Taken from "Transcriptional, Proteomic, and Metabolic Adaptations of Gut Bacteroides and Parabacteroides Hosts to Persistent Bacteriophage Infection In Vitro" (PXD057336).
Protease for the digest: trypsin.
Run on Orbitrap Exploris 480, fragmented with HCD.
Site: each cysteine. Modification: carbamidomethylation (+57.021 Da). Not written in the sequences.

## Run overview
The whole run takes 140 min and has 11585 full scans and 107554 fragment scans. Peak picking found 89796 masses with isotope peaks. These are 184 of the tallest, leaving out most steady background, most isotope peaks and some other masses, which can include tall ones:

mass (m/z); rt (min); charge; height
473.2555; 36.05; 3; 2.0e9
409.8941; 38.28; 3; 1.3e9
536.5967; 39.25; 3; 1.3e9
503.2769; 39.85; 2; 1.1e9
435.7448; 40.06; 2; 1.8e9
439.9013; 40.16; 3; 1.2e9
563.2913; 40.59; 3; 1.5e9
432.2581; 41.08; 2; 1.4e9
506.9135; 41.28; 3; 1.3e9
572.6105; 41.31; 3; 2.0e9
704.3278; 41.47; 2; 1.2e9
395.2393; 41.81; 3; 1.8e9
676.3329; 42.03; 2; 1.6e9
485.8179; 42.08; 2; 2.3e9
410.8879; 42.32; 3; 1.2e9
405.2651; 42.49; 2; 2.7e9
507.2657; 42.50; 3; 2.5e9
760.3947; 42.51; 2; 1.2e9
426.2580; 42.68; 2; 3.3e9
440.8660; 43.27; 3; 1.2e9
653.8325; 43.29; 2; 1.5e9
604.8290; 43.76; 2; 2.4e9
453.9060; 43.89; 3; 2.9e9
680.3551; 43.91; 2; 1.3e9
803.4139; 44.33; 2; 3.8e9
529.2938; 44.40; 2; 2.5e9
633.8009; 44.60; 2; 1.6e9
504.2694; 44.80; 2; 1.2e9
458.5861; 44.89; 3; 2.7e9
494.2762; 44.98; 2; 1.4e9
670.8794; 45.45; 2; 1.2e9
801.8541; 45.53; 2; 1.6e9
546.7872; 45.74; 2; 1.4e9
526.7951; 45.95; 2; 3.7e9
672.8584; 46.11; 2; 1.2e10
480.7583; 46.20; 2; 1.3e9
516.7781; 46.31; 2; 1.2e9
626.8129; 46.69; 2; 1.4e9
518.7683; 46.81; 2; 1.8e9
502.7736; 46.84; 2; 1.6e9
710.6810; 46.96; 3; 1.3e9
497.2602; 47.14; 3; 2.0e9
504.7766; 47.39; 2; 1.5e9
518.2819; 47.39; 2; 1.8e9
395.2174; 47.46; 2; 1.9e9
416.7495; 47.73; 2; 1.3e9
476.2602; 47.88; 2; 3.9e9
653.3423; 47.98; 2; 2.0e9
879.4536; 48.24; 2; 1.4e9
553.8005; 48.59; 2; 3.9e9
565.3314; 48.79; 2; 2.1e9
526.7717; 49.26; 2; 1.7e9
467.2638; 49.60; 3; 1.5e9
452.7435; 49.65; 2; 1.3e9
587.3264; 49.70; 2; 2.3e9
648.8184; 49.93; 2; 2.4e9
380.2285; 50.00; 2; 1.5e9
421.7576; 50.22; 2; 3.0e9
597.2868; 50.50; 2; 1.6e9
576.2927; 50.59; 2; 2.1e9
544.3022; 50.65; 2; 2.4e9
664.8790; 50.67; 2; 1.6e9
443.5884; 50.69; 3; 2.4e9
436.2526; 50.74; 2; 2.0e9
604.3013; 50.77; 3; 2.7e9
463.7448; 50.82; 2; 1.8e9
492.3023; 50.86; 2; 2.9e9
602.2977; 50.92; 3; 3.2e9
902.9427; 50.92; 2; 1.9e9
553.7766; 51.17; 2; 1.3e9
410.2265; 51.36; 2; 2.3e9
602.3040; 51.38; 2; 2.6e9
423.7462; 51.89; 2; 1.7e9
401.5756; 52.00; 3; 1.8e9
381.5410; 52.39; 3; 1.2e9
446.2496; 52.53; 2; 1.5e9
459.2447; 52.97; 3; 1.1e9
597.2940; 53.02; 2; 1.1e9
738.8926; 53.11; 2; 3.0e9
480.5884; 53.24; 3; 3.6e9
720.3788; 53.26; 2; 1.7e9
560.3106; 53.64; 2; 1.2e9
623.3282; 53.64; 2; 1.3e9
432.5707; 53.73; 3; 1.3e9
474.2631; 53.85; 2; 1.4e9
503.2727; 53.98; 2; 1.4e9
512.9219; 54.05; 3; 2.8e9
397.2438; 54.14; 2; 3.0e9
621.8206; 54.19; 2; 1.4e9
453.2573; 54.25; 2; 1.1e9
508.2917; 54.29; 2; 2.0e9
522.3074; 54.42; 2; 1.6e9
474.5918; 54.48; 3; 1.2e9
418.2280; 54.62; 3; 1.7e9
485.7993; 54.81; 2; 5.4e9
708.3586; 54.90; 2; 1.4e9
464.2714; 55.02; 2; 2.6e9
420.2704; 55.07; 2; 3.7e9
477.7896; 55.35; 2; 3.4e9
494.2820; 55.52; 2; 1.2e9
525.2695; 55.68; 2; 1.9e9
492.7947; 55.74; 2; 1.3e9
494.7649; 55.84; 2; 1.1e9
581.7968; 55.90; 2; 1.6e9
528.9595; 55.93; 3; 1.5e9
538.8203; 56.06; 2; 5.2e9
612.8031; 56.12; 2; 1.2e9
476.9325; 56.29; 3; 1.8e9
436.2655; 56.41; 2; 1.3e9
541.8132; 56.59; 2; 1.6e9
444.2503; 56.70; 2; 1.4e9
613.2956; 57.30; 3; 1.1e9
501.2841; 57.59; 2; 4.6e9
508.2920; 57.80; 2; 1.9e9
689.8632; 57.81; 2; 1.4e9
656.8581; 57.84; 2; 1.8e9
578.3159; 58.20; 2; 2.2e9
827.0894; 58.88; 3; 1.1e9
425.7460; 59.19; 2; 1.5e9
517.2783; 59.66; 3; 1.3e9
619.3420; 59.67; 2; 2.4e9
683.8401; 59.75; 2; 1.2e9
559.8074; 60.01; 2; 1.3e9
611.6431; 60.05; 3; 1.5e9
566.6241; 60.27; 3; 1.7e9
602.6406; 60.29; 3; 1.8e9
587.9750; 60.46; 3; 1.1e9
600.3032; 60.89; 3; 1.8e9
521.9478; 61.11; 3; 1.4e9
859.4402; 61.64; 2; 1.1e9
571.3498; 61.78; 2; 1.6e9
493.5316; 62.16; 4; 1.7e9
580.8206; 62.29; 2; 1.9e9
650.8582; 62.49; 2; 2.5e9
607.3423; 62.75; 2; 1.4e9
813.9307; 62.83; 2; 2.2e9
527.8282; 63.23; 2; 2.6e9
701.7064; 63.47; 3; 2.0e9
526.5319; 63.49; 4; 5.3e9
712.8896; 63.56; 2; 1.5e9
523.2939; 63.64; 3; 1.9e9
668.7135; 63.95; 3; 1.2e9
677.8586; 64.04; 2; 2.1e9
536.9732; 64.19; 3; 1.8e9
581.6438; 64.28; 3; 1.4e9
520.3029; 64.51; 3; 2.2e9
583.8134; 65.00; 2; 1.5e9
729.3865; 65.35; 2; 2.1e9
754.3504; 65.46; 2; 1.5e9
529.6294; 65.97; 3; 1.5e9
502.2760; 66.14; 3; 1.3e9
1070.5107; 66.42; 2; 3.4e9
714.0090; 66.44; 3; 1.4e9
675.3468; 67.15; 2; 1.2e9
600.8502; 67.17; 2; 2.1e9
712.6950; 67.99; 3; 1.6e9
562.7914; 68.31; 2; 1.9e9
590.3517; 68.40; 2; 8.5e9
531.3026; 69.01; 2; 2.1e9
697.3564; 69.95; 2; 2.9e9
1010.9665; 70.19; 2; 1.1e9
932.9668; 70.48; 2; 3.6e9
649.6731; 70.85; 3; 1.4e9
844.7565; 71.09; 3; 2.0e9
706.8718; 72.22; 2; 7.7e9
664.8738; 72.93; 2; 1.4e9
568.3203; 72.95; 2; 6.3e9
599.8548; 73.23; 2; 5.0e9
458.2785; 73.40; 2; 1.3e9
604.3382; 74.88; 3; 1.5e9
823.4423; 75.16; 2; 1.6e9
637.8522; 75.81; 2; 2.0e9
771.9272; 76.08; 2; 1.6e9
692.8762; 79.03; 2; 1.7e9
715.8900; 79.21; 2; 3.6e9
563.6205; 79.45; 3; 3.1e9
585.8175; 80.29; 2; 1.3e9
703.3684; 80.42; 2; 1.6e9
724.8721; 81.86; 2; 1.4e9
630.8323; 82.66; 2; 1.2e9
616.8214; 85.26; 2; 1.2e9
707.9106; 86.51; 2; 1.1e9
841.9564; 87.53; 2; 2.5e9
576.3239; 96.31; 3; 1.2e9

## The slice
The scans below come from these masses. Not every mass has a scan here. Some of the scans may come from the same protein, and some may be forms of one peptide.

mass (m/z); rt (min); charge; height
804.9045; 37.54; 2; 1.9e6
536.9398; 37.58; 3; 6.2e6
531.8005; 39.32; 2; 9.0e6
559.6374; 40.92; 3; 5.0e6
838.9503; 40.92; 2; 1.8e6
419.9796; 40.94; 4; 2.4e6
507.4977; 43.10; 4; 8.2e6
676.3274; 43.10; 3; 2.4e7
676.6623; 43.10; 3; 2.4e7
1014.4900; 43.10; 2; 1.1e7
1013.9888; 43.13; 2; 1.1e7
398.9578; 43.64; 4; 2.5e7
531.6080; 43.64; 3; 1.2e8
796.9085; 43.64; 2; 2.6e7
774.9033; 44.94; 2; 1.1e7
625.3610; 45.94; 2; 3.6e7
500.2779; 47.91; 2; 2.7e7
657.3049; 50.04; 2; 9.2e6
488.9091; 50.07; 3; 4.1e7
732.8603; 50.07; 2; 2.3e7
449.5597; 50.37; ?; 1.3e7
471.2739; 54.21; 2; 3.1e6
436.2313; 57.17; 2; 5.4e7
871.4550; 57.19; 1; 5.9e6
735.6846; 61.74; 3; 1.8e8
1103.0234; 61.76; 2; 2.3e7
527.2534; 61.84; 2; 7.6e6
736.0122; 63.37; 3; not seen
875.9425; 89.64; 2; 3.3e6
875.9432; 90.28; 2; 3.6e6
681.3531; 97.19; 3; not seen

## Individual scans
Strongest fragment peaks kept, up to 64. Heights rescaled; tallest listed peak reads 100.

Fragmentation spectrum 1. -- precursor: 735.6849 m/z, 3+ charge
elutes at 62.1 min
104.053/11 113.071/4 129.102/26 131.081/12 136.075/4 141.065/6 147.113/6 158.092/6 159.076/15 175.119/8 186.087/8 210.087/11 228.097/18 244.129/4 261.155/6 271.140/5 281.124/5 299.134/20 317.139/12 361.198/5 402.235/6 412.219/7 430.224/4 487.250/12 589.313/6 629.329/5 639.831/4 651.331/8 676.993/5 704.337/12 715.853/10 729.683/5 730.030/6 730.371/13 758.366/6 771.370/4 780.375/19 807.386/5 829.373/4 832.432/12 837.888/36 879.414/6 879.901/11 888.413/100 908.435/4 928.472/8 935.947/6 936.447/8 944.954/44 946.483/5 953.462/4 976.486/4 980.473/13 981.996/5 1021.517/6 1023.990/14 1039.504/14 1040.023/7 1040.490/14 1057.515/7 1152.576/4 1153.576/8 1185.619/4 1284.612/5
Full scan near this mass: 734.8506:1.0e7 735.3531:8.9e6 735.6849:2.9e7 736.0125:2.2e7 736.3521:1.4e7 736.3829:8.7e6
Top candidate: GTSALTDEENNQIKDEVWR 0.99
Assigned peaks: 888.41 y14++, 944.95 y15++, 837.89 y13++, 299.13 b4-H2O, 780.38 y12++, 228.10 b3-H2O, 159.08 b2, 1023.99 y17++, 980.47 y16++, 131.08 a2, 832.43 y6, 704.34 y5, 879.90 y14-NH3++, 715.85 y11++, 936.45 y15-NH3++, 175.12 y1, 651.33 y10++, 412.22 b5-H2O, 141.07 b2-H2O, 158.09 y1-NH3, 879.41 y14-H2O++, 589.31 y4, 935.95 y15-H2O++, 729.68 prec-H2O+++, 361.20 y2, 771.37 y12-H2O++, 829.37 y13-NH3++
Probably mixed in: KDSEYLATLKEGIEAAPENK (3+, m/z 736.05): 147.11 y1, 244.13 b2, 261.16 y2, 487.25 y4, 629.33 y6, 758.37 y7, 807.39 b7, 908.44 b8, 928.47 y9, 1021.52 b9, 1057.52 y10

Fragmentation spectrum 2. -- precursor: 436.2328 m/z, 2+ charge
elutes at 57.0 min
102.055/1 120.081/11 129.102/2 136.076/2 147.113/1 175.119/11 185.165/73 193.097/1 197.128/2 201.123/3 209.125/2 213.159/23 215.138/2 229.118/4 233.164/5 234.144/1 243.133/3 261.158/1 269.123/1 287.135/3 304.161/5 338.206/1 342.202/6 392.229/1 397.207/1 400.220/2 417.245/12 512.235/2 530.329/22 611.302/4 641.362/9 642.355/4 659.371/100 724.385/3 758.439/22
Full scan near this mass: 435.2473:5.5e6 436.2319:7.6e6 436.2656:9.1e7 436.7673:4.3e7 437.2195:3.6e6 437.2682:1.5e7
Top candidate: FLVDYSK 0.90
Assigned peaks: 120.08 F immonium, 233.16 a2, 611.30 y5, 724.39 y6, 136.08 Y immonium, 512.24 y4, 129.10 y1-H2O, 234.14 y2, 397.21 y3, 147.11 y1, 261.16 b2
Probably mixed in: LVEIIER (2+, m/z 436.27): 175.12 y1, 213.16 b2, 304.16 y2, 342.20 b3, 417.25 y3, 530.33 y4, 659.37 y5, 758.44 y6

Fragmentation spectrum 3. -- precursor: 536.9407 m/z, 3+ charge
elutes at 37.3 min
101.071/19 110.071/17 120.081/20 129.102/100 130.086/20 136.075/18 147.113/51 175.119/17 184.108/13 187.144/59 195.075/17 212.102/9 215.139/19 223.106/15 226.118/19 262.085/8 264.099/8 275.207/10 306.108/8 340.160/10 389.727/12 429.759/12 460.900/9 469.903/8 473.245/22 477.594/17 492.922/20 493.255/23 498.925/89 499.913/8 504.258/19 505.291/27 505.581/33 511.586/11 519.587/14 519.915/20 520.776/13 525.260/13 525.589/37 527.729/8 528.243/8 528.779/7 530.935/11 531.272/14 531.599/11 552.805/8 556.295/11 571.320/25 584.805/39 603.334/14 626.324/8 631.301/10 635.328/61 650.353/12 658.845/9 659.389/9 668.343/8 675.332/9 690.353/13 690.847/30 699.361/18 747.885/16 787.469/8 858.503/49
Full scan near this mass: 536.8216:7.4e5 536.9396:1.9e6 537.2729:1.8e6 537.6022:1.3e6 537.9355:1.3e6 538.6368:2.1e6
Top candidate: NPQTGAFDKDM[Oxidation]LKK 0.99
Assigned peaks: 129.10 y1-H2O, 498.93 y13+++, 635.33 y11++, 147.11 y1, 584.81 y10++, 690.85 y12-NH3++, 120.08 F immonium, 130.09 y1-NH3, 101.07 Q immonium, 699.36 y12++, 195.08 b2-NH3, 747.89 y13++, 531.27 prec-NH3+++, 184.11 a2, 520.78 y8++, 690.35 y12-H2O++, 650.35 y5, 389.73 y6++, 556.30 y9++, 530.94 prec-H2O+++, 275.21 y2, 340.16 b3, 212.10 b2, 552.81 y10-CH4SO++, 626.32 y11-H2O++

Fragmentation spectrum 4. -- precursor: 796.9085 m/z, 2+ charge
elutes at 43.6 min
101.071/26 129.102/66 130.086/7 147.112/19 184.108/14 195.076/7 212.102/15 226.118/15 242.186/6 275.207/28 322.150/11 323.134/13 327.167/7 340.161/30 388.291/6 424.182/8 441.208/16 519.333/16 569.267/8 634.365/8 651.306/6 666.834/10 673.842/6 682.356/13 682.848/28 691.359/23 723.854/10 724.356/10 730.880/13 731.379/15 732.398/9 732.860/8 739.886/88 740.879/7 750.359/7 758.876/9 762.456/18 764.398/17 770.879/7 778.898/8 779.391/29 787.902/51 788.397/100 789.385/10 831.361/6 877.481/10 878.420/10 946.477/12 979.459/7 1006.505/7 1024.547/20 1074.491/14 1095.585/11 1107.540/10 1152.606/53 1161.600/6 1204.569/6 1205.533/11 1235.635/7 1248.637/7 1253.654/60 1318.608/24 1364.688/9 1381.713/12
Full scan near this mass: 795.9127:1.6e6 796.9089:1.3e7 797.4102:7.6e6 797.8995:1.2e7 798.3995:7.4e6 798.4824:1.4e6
Against scan 3, this peptide measures about 16.00 Da lighter. Shared peaks include that scan's b2, b3, y1 and y2. Shifted by that mass, divided by the ion's charge: that scan's y12++ to 691.36, y13++ to 739.89.
Top candidate: NPQTGAFDKDMLKK 0.99
Assigned peaks: 788.40 prec-NH3++, 739.89 y13++, 129.10 y1-H2O, 1253.65 y11, 1152.61 y10, 787.90 prec-H2O++, 340.16 b3, 682.85 y12-NH3++, 275.21 y2, 101.07 Q immonium, 1318.61 b12, 691.36 y12++, 1024.55 y8, 147.11 y1, 762.46 y6, 519.33 y4, 441.21 b4, 212.10 b2, 226.12 internal PQ, 731.38 y13-NH3++, 1074.49 b10, 184.11 a2, 730.88 y13-H2O++, 323.13 b3-NH3, 682.36 y12-H2O++, 1381.71 y12, 1205.53 b11, 322.15 b3-H2O, 1095.59 y9, 724.36 b13++ isotope, 877.48 y7, 723.85 b13++, 1364.69 y12-NH3, 424.18 b4-NH3, 569.27 b6, 195.08 b2-NH3, 130.09 y1-NH3, 1235.64 y11-H2O, 327.17 internal PQT, 388.29 y3, 242.19 internal LK, 831.36 b8

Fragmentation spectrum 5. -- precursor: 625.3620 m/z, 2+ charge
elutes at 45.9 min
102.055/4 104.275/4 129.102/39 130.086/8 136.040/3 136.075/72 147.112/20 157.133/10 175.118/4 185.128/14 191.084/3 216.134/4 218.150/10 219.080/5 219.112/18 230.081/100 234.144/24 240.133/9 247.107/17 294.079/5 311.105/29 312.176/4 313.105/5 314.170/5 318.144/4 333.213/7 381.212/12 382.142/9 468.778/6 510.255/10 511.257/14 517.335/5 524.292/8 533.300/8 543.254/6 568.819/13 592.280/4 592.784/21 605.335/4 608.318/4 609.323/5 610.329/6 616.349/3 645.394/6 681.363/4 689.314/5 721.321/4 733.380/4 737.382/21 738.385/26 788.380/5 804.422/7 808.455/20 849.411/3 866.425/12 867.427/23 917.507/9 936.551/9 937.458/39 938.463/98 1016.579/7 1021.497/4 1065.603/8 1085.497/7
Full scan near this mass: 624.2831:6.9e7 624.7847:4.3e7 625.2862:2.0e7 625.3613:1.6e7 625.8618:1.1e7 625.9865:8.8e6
Top candidate: LAEKYQALVSK 0.99
Assigned peaks: 136.08 Y immonium, 129.10 y1-H2O, 234.14 y2, 147.11 y1, 808.46 y7, 185.13 b2, 568.82 y10++, 157.13 a2, 936.55 y8, 917.51 b8, 130.09 y1-NH3, 533.30 y9++, 524.29 y9-H2O++, 804.42 b7, 1016.58 b9, 333.21 y3, 468.78 y8++, 645.39 y6, 517.34 y5, 314.17 b3, 216.13 y2-H2O, 102.06 E immonium, 733.38 b6, 616.35 prec-H2O++
Probably mixed in: YM[Oxidation]AEGAVEYAK (2+, m/z 624.28): 218.15 y2, 311.11 b2, 381.21 y3, 382.14 b3, 510.26 y4, 609.32 y5, 737.38 y7, 866.43 y8, 937.46 y9

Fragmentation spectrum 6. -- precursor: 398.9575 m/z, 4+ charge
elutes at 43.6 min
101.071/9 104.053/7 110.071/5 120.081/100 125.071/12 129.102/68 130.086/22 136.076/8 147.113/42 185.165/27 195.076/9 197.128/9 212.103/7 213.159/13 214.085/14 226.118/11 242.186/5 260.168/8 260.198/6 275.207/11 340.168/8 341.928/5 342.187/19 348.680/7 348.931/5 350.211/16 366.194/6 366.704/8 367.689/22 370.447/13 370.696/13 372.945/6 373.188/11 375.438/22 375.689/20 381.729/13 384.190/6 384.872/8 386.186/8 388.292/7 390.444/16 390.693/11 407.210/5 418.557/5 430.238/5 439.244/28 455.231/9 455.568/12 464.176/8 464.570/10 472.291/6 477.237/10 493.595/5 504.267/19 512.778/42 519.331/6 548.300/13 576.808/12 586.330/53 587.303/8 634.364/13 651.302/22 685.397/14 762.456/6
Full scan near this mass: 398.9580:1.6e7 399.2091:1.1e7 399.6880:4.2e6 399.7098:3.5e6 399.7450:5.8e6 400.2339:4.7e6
Same neutral mass as scan 4, in a different charge state and at about the same time. Recurring here: scan 4's b2, b3, y1, y2, y3, y4 and y6.
Top candidate: NPQTGAFDKDMLKK 0.99
Assigned peaks: 120.08 F immonium, 129.10 y1-H2O, 512.78 y8++, 147.11 y1, 439.24 y7++, 130.09 y1-NH3, 651.30 b12-NH3++, 342.19 y8+++, 504.27 y8-NH3++, 370.45 y13++++, 548.30 y9++, 370.70 y13++++ isotope, 634.36 y5, 381.73 y6++, 576.81 y10++, 226.12 internal PQ, 275.21 y2, 101.07 Q immonium, 195.08 b2-NH3, 260.17 y4++, 340.17 b3, 384.87 y10+++, 212.10 b2, 104.05 M immonium, 388.29 y3, 384.19 internal PQTG, 519.33 y4, 762.46 y6, 493.60 y13+++, 418.56 y11+++, 242.19 internal LK, 430.24 y7-H2O++

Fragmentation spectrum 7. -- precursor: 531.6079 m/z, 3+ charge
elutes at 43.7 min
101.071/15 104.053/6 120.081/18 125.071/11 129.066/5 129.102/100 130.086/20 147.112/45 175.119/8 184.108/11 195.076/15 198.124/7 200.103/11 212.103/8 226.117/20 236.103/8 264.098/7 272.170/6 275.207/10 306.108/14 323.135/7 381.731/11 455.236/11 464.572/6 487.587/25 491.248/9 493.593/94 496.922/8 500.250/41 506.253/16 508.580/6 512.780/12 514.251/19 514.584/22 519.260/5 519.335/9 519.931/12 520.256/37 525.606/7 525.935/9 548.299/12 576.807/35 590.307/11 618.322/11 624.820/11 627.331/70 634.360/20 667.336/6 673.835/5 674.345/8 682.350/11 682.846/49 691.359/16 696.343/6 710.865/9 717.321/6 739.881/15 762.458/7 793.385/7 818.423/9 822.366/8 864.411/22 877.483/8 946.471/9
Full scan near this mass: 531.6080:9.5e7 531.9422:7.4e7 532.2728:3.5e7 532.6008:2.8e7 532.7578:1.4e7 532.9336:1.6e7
Same neutral mass as scan 4, at another charge and at about the same time. The peaks in common include scan 4's b2, y1, y2, y4, y6, y7, y12++ and y13++.
Top candidate: NPQTGAFDKDMLKK 0.99
Assigned peaks: 129.10 y1-H2O, 493.59 y13+++, 627.33 y11++, 682.85 y12-NH3++, 147.11 y1, 576.81 y10++, 226.12 internal PQ, 130.09 y1-NH3, 634.36 y5, 120.08 F immonium, 691.36 y12++, 195.08 b2-NH3, 101.07 Q immonium, 739.88 y13++, 548.30 y9++, 512.78 y8++, 381.73 y6++, 184.11 a2, 682.35 y12-H2O++, 618.32 y11-H2O++, 275.21 y2, 519.34 y4, 525.94 prec-NH3+++, 212.10 b2, 877.48 y7, 323.14 b3-NH3, 198.12 internal PQ-CO, 525.61 prec-H2O+++, 762.46 y6, 104.05 M immonium, 129.07 internal GA

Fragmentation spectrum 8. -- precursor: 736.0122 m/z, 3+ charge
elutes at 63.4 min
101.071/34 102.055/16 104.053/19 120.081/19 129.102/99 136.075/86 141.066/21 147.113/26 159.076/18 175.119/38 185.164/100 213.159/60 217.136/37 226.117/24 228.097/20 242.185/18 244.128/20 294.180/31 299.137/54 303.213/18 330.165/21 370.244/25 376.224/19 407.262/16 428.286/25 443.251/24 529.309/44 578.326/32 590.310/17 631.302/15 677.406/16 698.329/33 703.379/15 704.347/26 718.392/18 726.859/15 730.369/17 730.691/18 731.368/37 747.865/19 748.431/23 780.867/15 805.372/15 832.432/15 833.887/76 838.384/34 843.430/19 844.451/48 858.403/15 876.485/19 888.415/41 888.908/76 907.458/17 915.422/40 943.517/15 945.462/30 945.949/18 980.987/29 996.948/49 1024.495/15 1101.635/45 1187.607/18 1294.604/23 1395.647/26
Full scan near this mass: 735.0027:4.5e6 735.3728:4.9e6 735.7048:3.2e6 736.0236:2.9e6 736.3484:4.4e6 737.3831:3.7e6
Relative to scan 1, the neutral mass is about 0.98 Da heavier. Shared peaks include scan 1's b2, y1, y5 and y6. Shifted by that mass, divided by the ion's charge: scan 1's y12++ to 780.87, y13++ to 838.38, y14++ to 888.91, y15++ to 945.46, y17++ to 1024.50.
Top candidate: GTSALTDEEN[Deamidated]NQIKDEVWR 0.75; or GTSALTDEENN[Deamidated]QIKDEVWR 0.15
Assigned peaks for the first candidate: 888.91 y14++, 299.14 b4-H2O, 175.12 y1, 838.38 y13++, 101.07 Q immonium, 945.46 y15++, 704.35 y5, 141.07 b2-H2O, 228.10 b3-H2O, 159.08 b2, 1187.61 y9, 102.06 E immonium, 780.87 y12++, 832.43 y6, 1024.50 y17++

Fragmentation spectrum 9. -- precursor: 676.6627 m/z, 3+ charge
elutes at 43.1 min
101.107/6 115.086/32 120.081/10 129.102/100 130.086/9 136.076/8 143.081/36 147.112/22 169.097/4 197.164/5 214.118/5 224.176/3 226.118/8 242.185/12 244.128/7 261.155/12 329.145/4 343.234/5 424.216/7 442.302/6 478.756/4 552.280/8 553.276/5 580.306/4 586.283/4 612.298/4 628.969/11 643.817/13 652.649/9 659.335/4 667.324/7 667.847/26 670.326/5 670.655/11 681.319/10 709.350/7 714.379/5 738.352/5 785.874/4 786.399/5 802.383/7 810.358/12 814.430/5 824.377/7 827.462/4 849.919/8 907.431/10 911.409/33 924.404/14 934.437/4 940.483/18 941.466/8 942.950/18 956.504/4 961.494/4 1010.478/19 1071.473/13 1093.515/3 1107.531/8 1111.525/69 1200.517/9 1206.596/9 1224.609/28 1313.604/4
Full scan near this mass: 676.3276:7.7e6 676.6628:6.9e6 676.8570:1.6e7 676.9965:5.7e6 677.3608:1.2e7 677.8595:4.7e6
Top candidate: AAADKEKIEFNEEQYNK with an M+1 precursor 0.99
Assigned peaks: 129.10 y1-H2O, 143.08 b2, 115.09 a2, 147.11 y1, 942.95 y15++, 924.40 y7, 1071.47 y8, 261.16 y2, 810.36 y6, 242.19 internal KI, 670.66 prec-NH3+++, 628.97 y15+++, 907.43 y14++, 120.08 F immonium, 681.32 y5, 130.09 y1-NH3, 652.65 y16+++, 1200.52 y9, 136.08 Y immonium, 552.28 y4, 849.92 y13++, 424.22 y3, 802.38 b14++, 244.13 y2-NH3, 101.11 K immonium, 214.12 b3, 714.38 b7, 670.33 prec-H2O+++, 738.35 b13++, 934.44 y15-NH3++, 586.28 b6, 478.76 b9++, 827.46 b8, 785.87 y12++, 956.50 b9, 329.15 b4, 1313.60 y10

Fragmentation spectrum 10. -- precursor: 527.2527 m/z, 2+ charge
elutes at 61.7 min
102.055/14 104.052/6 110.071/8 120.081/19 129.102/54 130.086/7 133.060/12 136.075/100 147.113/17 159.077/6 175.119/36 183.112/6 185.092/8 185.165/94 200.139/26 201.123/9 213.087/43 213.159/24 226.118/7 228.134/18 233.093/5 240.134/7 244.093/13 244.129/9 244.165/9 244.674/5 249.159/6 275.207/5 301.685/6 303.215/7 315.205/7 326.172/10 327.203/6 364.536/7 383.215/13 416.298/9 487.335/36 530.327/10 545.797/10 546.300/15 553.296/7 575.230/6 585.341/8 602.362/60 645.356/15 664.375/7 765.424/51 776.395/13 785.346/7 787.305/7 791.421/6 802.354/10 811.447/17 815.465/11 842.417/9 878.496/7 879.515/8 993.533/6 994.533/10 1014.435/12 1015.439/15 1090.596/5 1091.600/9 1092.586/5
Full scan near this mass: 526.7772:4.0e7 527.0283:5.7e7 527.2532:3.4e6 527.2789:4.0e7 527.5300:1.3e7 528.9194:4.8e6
Top candidate: YNMDLIER 0.98
Assigned peaks: 136.08 Y immonium, 175.12 y1, 645.36 y5, 102.06 E immonium, 776.40 y6, 530.33 y4, 104.05 M immonium

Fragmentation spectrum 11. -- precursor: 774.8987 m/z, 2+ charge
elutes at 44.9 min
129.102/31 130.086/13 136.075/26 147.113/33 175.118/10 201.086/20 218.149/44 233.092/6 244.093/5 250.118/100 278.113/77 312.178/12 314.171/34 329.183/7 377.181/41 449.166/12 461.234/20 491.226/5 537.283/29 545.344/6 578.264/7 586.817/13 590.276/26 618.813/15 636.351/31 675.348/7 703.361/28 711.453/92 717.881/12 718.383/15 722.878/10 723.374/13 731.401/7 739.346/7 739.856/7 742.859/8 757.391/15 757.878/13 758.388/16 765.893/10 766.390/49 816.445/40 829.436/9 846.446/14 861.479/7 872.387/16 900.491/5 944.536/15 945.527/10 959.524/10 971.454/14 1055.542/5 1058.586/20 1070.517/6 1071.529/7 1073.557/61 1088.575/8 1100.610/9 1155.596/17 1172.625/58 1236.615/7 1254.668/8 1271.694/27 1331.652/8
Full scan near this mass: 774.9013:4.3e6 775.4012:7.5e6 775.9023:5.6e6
Top candidate: NYVNNKLIENEAK 0.90
Assigned peaks: 250.12 a2, 278.11 b2, 1172.63 y10, 766.39 prec-NH3++, 218.15 y2, 377.18 b3, 816.45 y7, 147.11 y1, 636.35 y11++, 129.10 y1-H2O, 703.36 y6, 1271.69 y11, 590.28 y5, 136.08 Y immonium, 1058.59 y9, 201.09 internal EA, 461.23 y4, 1155.60 y10-NH3, 718.38 y12++ isotope, 944.54 y8, 846.45 b7, 130.09 y1-NH3, 586.82 y10++, 717.88 y12++, 959.52 b8, 765.89 prec-H2O++, 1254.67 y11-NH3, 1331.65 b11, 1088.58 b9, 329.18 y3-H2O, 491.23 b4, 244.09 internal EN

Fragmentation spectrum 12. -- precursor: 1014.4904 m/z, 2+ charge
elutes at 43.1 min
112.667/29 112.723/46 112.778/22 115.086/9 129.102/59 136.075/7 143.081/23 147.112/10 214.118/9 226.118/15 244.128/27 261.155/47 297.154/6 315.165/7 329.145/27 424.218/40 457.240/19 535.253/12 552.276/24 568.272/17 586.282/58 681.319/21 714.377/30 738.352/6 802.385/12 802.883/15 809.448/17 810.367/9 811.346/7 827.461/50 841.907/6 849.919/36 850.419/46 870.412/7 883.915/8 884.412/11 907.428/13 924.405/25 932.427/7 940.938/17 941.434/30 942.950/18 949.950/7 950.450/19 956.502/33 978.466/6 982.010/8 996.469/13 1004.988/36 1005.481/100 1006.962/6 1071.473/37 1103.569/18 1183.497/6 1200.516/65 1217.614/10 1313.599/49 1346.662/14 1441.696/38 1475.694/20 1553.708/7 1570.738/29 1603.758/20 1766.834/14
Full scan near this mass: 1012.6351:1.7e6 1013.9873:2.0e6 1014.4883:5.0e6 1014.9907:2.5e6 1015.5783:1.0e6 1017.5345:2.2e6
Top candidate: AAADKEKIEFNEEQYNK with an M+1 precursor 0.99
Assigned peaks: 1005.48 prec-NH3++, 1200.52 y9, 129.10 y1-H2O, 586.28 b6, 827.46 b8, 1313.60 y10, 261.16 y2, 850.42 y13++ isotope, 424.22 y3, 1441.70 y11, 1071.47 y8, 849.92 y13++, 1004.99 prec-H2O++, 956.50 b9, 714.38 b7, 941.43 b16++ isotope, 1570.74 y12, 329.15 b4, 244.13 y2-NH3, 924.41 y7, 552.28 y4, 143.08 b2, 681.32 y5, 1603.76 b14, 1475.69 b13, 457.24 b5, 1103.57 b10, 942.95 y15++, 568.27 b6-H2O, 809.45 b8-H2O, 940.94 b16++, 802.88 b14++ isotope, 1346.66 b12, 1766.83 b15, 907.43 y14++, 802.39 b14++, 535.25 y4-NH3, 884.41 b15++ isotope, 1217.61 b11, 147.11 y1, 115.09 a2, 214.12 b3, 810.37 y6, 883.92 b15++, 932.43 b16-NH3++, 315.17 internal ADK, 1553.71 y12-NH3, 136.08 Y immonium, 978.47 y16++, 1183.50 y9-NH3, 738.35 b13++

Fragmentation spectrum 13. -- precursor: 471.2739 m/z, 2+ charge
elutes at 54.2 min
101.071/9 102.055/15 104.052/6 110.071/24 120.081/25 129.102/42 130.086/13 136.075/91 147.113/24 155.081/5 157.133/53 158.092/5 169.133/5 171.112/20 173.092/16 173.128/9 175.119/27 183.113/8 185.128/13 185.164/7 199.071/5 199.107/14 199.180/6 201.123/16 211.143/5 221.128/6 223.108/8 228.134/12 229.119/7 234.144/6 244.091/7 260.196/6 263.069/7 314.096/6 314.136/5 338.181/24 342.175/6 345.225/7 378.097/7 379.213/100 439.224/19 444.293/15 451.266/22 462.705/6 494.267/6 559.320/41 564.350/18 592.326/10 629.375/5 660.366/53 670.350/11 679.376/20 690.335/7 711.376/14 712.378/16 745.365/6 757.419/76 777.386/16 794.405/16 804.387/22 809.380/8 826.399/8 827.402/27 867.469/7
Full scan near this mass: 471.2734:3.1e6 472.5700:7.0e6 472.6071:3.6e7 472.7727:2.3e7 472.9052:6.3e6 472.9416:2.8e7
Top candidate: ALPTDVVAR 0.99
Assigned peaks: 379.21 y7++, 757.42 y7, 157.13 a2, 660.37 y6, 559.32 y5, 175.12 y1, 444.29 y4, 185.13 b2, 345.23 y3, 314.14 internal PTD, 158.09 y1-NH3
Probably mixed in: M[Oxidation]DDLIYR (2+, m/z 471.22): 263.07 b2, 338.18 y2, 378.10 b3, 451.27 y3, 564.35 y4, 679.38 y5, 794.41 y6

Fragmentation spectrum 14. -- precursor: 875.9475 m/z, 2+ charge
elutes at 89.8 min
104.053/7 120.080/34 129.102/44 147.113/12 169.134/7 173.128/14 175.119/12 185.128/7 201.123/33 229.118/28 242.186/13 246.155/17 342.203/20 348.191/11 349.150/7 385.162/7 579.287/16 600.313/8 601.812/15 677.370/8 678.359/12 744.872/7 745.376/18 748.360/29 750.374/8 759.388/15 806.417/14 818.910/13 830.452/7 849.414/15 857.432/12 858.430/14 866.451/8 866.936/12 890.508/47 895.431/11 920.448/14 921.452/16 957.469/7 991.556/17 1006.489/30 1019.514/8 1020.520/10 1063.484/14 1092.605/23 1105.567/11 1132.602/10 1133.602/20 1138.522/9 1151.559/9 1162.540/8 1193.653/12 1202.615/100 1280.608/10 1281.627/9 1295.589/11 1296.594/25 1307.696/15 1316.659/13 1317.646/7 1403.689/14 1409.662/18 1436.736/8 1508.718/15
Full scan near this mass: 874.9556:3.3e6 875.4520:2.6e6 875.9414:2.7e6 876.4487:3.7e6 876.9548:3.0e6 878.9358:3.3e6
Top candidate: SLFSNPVEAQVAFDAR 0.90
Assigned peaks: 1202.62 y11, 120.08 F immonium, 201.12 b2, 1006.49 y9, 246.16 y2, 579.29 y5, 601.81 y11++, 173.13 a2, 806.42 y7, 1403.69 y13, 1316.66 y12, 175.12 y1, 866.94 prec-H2O++, 678.36 y6, 1105.57 y10, 348.19 b3, 349.15 internal FSN
Probably mixed in: LAMENTTTPTGLIFSR (2+, m/z 876.46): 185.13 b2, 890.51 y8, 991.56 y9, 1092.61 y10, 1193.65 y11, 1307.70 y12, 1436.74 y13

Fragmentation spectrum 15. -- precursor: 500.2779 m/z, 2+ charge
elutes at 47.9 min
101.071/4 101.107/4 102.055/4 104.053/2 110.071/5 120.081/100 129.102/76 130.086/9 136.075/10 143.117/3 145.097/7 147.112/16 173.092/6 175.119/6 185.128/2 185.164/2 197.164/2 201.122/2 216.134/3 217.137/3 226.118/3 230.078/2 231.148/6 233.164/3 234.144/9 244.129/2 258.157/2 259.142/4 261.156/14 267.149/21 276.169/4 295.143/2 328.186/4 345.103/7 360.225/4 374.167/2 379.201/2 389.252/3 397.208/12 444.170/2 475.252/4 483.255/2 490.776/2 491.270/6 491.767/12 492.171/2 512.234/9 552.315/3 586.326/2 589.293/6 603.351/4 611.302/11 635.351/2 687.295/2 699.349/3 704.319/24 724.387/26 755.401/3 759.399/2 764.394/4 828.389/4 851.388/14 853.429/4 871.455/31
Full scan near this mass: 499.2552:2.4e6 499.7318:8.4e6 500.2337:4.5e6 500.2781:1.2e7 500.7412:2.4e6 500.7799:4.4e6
Against scan 2, this peptide measures about 128.09 Da heavier. Recurring here: that scan's y1, y2, y3, y4, y5 and y6. Shifted by that mass: that scan's b2 to 389.25 (b3 here).
Top candidate: KFLVDYSK 0.99
Assigned peaks: 120.08 F immonium, 129.10 y1-H2O, 871.46 y7, 724.39 y6, 147.11 y1, 397.21 y3, 491.77 prec-NH3++, 611.30 y5, 136.08 Y immonium, 512.23 y4, 130.09 y1-NH3, 234.14 y2, 491.27 prec-H2O++, 276.17 b2, 101.11 a1, 603.35 b5, 259.14 b2-NH3, 328.19 internal LVD, 389.25 b3, 216.13 y2-H2O, 258.16 b2-H2O, 586.33 b5-NH3
Probably mixed in: FFDNDVNK (2+, m/z 499.73): 261.16 y2, 295.14 b2, 360.23 y3, 475.25 y4, 589.29 y5, 704.32 y6, 851.39 y7

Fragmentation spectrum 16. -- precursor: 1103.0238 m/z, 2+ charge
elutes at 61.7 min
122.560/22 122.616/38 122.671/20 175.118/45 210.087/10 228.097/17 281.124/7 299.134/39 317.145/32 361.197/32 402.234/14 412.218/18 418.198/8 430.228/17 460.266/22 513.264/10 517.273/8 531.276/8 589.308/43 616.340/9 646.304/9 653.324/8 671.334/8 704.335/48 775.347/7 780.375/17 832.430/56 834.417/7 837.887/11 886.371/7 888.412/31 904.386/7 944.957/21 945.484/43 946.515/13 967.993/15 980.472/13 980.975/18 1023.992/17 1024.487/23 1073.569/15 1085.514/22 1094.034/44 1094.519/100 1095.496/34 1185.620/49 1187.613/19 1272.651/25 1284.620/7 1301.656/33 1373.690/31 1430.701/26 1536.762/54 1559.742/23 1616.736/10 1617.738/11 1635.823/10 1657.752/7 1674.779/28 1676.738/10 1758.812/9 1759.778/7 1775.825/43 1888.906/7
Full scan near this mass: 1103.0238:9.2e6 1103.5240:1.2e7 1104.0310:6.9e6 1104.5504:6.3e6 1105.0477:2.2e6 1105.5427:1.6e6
The same neutral mass as scan 1, in a different charge state and at about the same time. The peaks in common include that scan's y5, y6, y12++, y13++, y14++, y15++, y16++ and y17++.
Top candidate: GTSALTDEENNQIKDEVWR 0.99
Assigned peaks: 1094.52 prec-NH3++, 832.43 y6, 704.34 y5, 175.12 y1, 589.31 y4, 1775.83 y14, 299.13 b4-H2O, 1301.66 y10, 361.20 y2, 317.15 b4, 888.41 y14++, 1674.78 y13, 1430.70 y11, 1024.49 y17++ isotope, 1559.74 y12, 460.27 y3, 944.96 y15++, 1187.61 y9, 980.98 y16++ isotope, 412.22 b5-H2O, 228.10 b3-H2O, 430.23 b5, 780.38 y12++, 1023.99 y17++, 1073.57 y8, 402.23 a5, 980.47 y16++, 837.89 y13++, 1617.74 b15 isotope, 1616.74 b15, 513.26 b6-H2O, 646.30 b7, 531.28 b6, 1657.75 y13-NH3, 1888.91 y15, 886.37 b9-H2O, 904.39 b9, 1284.62 y10-NH3, 775.35 b8

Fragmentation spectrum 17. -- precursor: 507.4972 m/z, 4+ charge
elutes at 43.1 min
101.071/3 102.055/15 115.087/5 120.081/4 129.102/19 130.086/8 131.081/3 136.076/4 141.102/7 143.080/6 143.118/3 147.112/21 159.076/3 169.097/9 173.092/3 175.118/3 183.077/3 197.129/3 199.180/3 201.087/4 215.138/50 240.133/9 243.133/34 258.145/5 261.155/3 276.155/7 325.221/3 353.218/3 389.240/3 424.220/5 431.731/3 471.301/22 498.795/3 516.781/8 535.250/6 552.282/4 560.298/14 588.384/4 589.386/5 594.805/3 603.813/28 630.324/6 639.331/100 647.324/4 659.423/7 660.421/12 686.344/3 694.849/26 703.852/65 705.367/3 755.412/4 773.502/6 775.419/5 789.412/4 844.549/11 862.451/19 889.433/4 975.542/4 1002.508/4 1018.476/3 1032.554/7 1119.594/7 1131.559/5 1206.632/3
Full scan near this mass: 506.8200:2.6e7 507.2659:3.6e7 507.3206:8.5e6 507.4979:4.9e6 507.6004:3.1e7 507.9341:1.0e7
Top candidate: AAADKEKIEFNEEQYNK 0.90
Assigned peaks: 147.11 y1, 129.10 y1-H2O, 102.06 E immonium, 130.09 y1-NH3, 143.08 b2, 535.25 b14+++, 424.22 y3, 115.09 a2, 120.08 F immonium, 136.08 Y immonium, 552.28 y4, 261.16 y2, 131.08 y2++, 101.07 Q immonium
Probably mixed in: IEASSGLSKEEIEK (3+, m/z 507.27): 243.13 b2, 276.16 y2, 389.24 y3, 647.32 y5, 775.42 y6, 862.45 y7, 1002.51 b10, 1032.55 y9

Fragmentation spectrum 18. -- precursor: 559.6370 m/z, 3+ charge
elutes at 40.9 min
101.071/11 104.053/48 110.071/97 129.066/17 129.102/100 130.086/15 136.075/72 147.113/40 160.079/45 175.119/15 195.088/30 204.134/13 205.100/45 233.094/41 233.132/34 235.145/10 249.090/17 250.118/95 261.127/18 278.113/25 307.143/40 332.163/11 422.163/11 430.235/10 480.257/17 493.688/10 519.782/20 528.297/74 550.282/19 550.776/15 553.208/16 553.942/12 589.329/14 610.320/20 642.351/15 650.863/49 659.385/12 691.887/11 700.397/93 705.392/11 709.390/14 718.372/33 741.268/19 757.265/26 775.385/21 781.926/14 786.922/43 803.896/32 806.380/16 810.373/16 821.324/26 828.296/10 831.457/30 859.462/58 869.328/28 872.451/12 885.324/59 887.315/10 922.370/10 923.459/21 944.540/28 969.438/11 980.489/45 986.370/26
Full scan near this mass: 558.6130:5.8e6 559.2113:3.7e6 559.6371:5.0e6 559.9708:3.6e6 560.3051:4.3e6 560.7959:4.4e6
Against scan 11, the neutral mass is about 128.11 Da heavier. Recurring here: scan 11's b2 and y1. Moved by the same mass, divided by the ion's charge: that scan's y4 to 589.33 (y5 here), y5 to 718.37 (y6 here), y6 to 831.46 (y7 here), y7 to 944.54 (y8 here), y10++ to 650.86 (y11++ here).
Top candidate: NYVNNKLIENEAKK 0.99
Assigned peaks: 129.10 y1-H2O, 250.12 a2, 700.40 y12++, 136.08 Y immonium, 650.86 y11++, 147.11 y1, 718.37 y6, 831.46 y7, 944.54 y8, 278.11 b2, 130.09 y1-NH3, 642.35 y11-NH3++, 589.33 y5, 781.93 y13++, 691.89 y12-NH3++
Probably mixed in: AGSGDRYVYVYKDGK (3+, m/z 559.94): 129.07 b2, 204.13 y2, 610.32 y5, 709.39 y6, 806.38 b8, 872.45 y7, 969.44 b9

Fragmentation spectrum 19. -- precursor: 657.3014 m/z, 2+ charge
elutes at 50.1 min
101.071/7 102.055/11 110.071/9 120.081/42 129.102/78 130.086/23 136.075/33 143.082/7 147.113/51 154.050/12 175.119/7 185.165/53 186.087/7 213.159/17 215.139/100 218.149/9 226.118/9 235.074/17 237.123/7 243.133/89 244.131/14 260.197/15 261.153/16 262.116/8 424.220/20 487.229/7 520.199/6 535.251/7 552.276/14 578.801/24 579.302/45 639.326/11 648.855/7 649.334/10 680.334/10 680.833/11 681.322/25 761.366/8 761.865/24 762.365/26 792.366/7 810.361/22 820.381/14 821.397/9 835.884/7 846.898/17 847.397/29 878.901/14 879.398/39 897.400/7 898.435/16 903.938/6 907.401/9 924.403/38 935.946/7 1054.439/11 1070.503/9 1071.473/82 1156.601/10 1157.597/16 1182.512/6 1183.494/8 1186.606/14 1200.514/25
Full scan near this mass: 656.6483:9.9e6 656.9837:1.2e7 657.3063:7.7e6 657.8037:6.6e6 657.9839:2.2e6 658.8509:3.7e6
Compared with scan 17, this peptide measures about 713.37 Da lighter. Shared peaks include scan 17's y1, y2, y3 and y4.
Top candidate: IEFNEEQYNK 0.99
Assigned peaks: 215.14 a2, 243.13 b2, 1071.47 y8, 129.10 y1-H2O, 147.11 y1, 120.08 F immonium, 924.40 y7, 136.08 Y immonium, 1200.51 y9, 681.32 y5, 130.09 y1-NH3, 810.36 y6, 424.22 y3, 261.15 y2, 244.13 y2-NH3, 552.28 y4, 1054.44 y8-NH3, 102.06 E immonium, 262.12 internal FN, 1183.49 y9-NH3, 535.25 y4-NH3, 101.07 Q immonium, 520.20 internal EFNE, 1182.51 y9-H2O

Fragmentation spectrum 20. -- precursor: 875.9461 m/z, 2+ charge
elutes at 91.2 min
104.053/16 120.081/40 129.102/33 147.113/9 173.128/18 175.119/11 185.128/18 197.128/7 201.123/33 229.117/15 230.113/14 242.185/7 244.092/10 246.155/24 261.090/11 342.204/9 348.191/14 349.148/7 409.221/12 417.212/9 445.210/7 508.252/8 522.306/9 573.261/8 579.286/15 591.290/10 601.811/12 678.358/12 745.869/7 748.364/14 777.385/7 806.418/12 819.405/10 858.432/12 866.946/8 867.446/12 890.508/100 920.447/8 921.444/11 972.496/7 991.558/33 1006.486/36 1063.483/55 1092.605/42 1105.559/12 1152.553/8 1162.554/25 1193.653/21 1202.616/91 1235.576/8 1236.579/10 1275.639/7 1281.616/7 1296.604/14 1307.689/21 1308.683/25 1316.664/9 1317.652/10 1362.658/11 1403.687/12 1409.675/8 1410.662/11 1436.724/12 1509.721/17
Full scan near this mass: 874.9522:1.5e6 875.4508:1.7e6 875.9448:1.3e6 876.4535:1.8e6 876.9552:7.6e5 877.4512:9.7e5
The same precursor as scan 14. The peaks in common include that scan's y6, y7, y9, y10, y11, y11++, y12 and y13.
Top candidate: SLFSNPVEAQVAFDAR 0.90
Assigned peaks: 1202.62 y11, 120.08 F immonium, 1006.49 y9, 201.12 b2, 246.16 y2, 173.13 a2, 579.29 y5, 348.19 b3, 806.42 y7, 678.36 y6, 1403.69 y13, 601.81 y11++, 867.45 prec-H2O++ isotope, 1105.56 y10, 175.12 y1, 1316.66 y12, 417.21 b4-H2O, 866.95 prec-H2O++, 508.25 y4, 349.15 internal FSN
Probably mixed in: LAMENTTTPTGLIFSR (2+, m/z 876.45): 185.13 b2, 409.22 y3, 445.21 b4, 522.31 y4, 890.51 y8, 991.56 y9, 1092.61 y10, 1193.65 y11, 1307.69 y12

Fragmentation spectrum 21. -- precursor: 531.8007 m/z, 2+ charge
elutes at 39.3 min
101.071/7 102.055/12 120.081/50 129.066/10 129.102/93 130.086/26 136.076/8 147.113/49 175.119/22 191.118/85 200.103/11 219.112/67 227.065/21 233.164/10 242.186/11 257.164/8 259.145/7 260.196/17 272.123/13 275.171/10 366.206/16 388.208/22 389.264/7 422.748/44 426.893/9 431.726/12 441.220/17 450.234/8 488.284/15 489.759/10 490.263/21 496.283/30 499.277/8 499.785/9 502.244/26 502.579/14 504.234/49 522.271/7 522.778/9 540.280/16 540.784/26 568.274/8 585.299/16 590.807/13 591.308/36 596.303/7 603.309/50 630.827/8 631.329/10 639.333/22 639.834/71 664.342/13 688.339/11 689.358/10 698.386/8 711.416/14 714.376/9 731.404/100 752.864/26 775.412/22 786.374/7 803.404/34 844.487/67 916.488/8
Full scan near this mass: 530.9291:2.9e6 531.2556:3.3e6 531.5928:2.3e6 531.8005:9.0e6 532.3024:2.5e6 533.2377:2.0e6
Top candidate: AFIKDNNIK 0.99
Assigned peaks: 731.40 y6, 129.10 y1-H2O, 191.12 a2, 219.11 b2, 844.49 y7, 120.08 F immonium, 603.31 y5, 147.11 y1, 422.75 y7++, 803.40 b7, 496.28 y8++, 130.09 y1-NH3, 775.41 a7, 260.20 y2, 366.21 y6++, 585.30 y5-H2O, 488.28 y4, 242.19 y2-H2O, 689.36 b6, 714.38 y6-NH3, 450.23 b8-NH3++, 916.49 b8, 786.37 b7-NH3

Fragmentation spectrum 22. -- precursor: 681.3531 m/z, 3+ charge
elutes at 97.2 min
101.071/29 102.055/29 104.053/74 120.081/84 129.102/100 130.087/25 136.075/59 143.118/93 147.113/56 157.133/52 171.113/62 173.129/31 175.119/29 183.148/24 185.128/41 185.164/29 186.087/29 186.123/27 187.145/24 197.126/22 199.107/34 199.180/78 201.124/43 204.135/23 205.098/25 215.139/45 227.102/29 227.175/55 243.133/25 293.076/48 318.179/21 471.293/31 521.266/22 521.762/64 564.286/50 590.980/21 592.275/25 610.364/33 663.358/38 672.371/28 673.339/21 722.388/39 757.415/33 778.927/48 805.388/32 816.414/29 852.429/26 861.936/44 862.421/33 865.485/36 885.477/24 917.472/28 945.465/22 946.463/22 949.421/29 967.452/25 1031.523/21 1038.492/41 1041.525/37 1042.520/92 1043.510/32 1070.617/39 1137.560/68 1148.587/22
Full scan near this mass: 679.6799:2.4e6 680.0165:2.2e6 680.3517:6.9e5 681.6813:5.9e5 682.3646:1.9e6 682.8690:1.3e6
Top candidate: not identified

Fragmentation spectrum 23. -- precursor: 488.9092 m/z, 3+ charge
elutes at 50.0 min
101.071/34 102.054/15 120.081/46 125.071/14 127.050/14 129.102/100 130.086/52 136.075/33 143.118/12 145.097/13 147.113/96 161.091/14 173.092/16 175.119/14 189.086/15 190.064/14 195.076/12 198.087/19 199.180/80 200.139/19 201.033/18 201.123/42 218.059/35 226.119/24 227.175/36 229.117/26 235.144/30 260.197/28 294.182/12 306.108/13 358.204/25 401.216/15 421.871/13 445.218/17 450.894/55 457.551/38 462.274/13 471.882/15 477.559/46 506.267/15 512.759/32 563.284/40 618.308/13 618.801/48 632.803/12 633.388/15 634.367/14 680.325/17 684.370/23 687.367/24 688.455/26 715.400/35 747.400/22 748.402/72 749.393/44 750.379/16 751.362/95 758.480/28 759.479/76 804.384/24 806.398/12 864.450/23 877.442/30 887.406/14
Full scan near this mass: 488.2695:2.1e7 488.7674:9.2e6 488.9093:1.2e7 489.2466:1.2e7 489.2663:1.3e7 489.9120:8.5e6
Relative to scan 6, the neutral mass is about 128.10 Da lighter. The peaks in common include that scan's y1. Shifted by that mass, divided by the ion's charge: scan 6's y3 to 260.20 (y2 here), y5 to 506.27 (y4 here), y10++ to 512.76 (y9++ here), y13+++ to 450.89 (y12+++ here).
Top candidate: NPQTGAFDKDMLK 0.99
Assigned peaks: 129.10 y1-H2O, 147.11 y1, 450.89 y12+++, 130.09 y1-NH3, 618.80 y11-NH3++, 120.08 F immonium, 749.39 y6, 563.28 y10++, 101.07 Q immonium, 512.76 y9++, 260.20 y2, 506.27 y4, 618.31 y11-H2O++, 195.08 b2-NH3

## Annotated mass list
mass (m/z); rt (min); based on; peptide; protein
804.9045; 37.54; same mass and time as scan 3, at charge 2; NPQTGAFDKDM[Oxidation]LKK; Peptidylprolyl isomerase (A0AAQ0LQM7)
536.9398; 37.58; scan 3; NPQTGAFDKDM[Oxidation]LKK; Peptidylprolyl isomerase (A0AAQ0LQM7)
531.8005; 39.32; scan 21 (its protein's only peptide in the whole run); AFIKDNNIK; DUF4827 domain-containing protein (A0A3E4KYE8) (rests on one peptide)
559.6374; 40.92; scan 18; NYVNNKLIENEAKK; Peptidylprolyl isomerase (A0AAQ0LQM7)
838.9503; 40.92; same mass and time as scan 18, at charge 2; NYVNNKLIENEAKK; Peptidylprolyl isomerase (A0AAQ0LQM7)
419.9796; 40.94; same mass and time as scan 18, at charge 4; NYVNNKLIENEAKK; Peptidylprolyl isomerase (A0AAQ0LQM7)
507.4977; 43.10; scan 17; AAADKEKIEFNEEQYNK; S41 family peptidase (A0A3E4L2W5)
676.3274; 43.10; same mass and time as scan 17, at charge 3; AAADKEKIEFNEEQYNK; S41 family peptidase (A0A3E4L2W5)
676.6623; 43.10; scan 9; AAADKEKIEFNEEQYNK with an M+1 precursor; S41 family peptidase (A0A3E4L2W5)
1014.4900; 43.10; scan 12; AAADKEKIEFNEEQYNK with an M+1 precursor; S41 family peptidase (A0A3E4L2W5)
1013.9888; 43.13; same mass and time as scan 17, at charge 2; AAADKEKIEFNEEQYNK; S41 family peptidase (A0A3E4L2W5)
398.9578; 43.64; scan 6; NPQTGAFDKDMLKK; Peptidylprolyl isomerase (A0AAQ0LQM7)
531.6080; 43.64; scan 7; NPQTGAFDKDMLKK; Peptidylprolyl isomerase (A0AAQ0LQM7)
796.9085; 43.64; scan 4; NPQTGAFDKDMLKK; Peptidylprolyl isomerase (A0AAQ0LQM7)
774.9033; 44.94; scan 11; NYVNNKLIENEAK; Peptidylprolyl isomerase (A0AAQ0LQM7)
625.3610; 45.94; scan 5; LAEKYQALVSK; Peptidylprolyl isomerase (A0AAQ0LQM7)
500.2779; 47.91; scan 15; KFLVDYSK; Peptidylprolyl isomerase (A0AAQ0LQM7)
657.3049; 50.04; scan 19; IEFNEEQYNK; S41 family peptidase (A0A3E4L2W5)
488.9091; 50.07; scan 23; NPQTGAFDKDMLK; Peptidylprolyl isomerase (A0AAQ0LQM7)
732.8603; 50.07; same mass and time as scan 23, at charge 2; NPQTGAFDKDMLK; Peptidylprolyl isomerase (A0AAQ0LQM7)
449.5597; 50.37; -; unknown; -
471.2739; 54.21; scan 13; ALPTDVVAR; Peptidylprolyl isomerase (A0AAQ0LQM7)
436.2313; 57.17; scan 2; FLVDYSK; Peptidylprolyl isomerase (A0AAQ0LQM7)
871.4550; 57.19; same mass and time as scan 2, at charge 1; FLVDYSK; Peptidylprolyl isomerase (A0AAQ0LQM7)
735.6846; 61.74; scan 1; GTSALTDEENNQIKDEVWR; Peptidylprolyl isomerase (A0AAQ0LQM7)
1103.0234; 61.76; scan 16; GTSALTDEENNQIKDEVWR; Peptidylprolyl isomerase (A0AAQ0LQM7)
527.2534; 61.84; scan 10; YNMDLIER; S41 family peptidase (A0A3E4L2W5)
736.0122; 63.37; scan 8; GTSALTDEEN[Deamidated]NQIKDEVWR (site uncertain); Peptidylprolyl isomerase (A0AAQ0LQM7)
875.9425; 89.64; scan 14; SLFSNPVEAQVAFDAR; Peptidylprolyl isomerase (A0AAQ0LQM7)
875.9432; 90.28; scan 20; SLFSNPVEAQVAFDAR; Peptidylprolyl isomerase (A0AAQ0LQM7)
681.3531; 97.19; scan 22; unknown; -

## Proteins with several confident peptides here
- Scans 1, 2, 3, 4, 5, 6, 7, 8, 11, 13, 14, 15, 16, 18, 20 and 23: 10 peptides of Peptidylprolyl isomerase (DWX27_04350, A0AAQ0LQM7, Bacteroides intestinalis). These scans cover residues 71-103, 132-152, 185-211 and 316-324 of its 712 residues.
- Scans 9, 10, 12, 17 and 19: 3 peptides of S41 family peptidase (DWX27_11865, A0A3E4L2W5, Bacteroides intestinalis). These scans cover residues 365-372 and 474-490 of its 542 residues.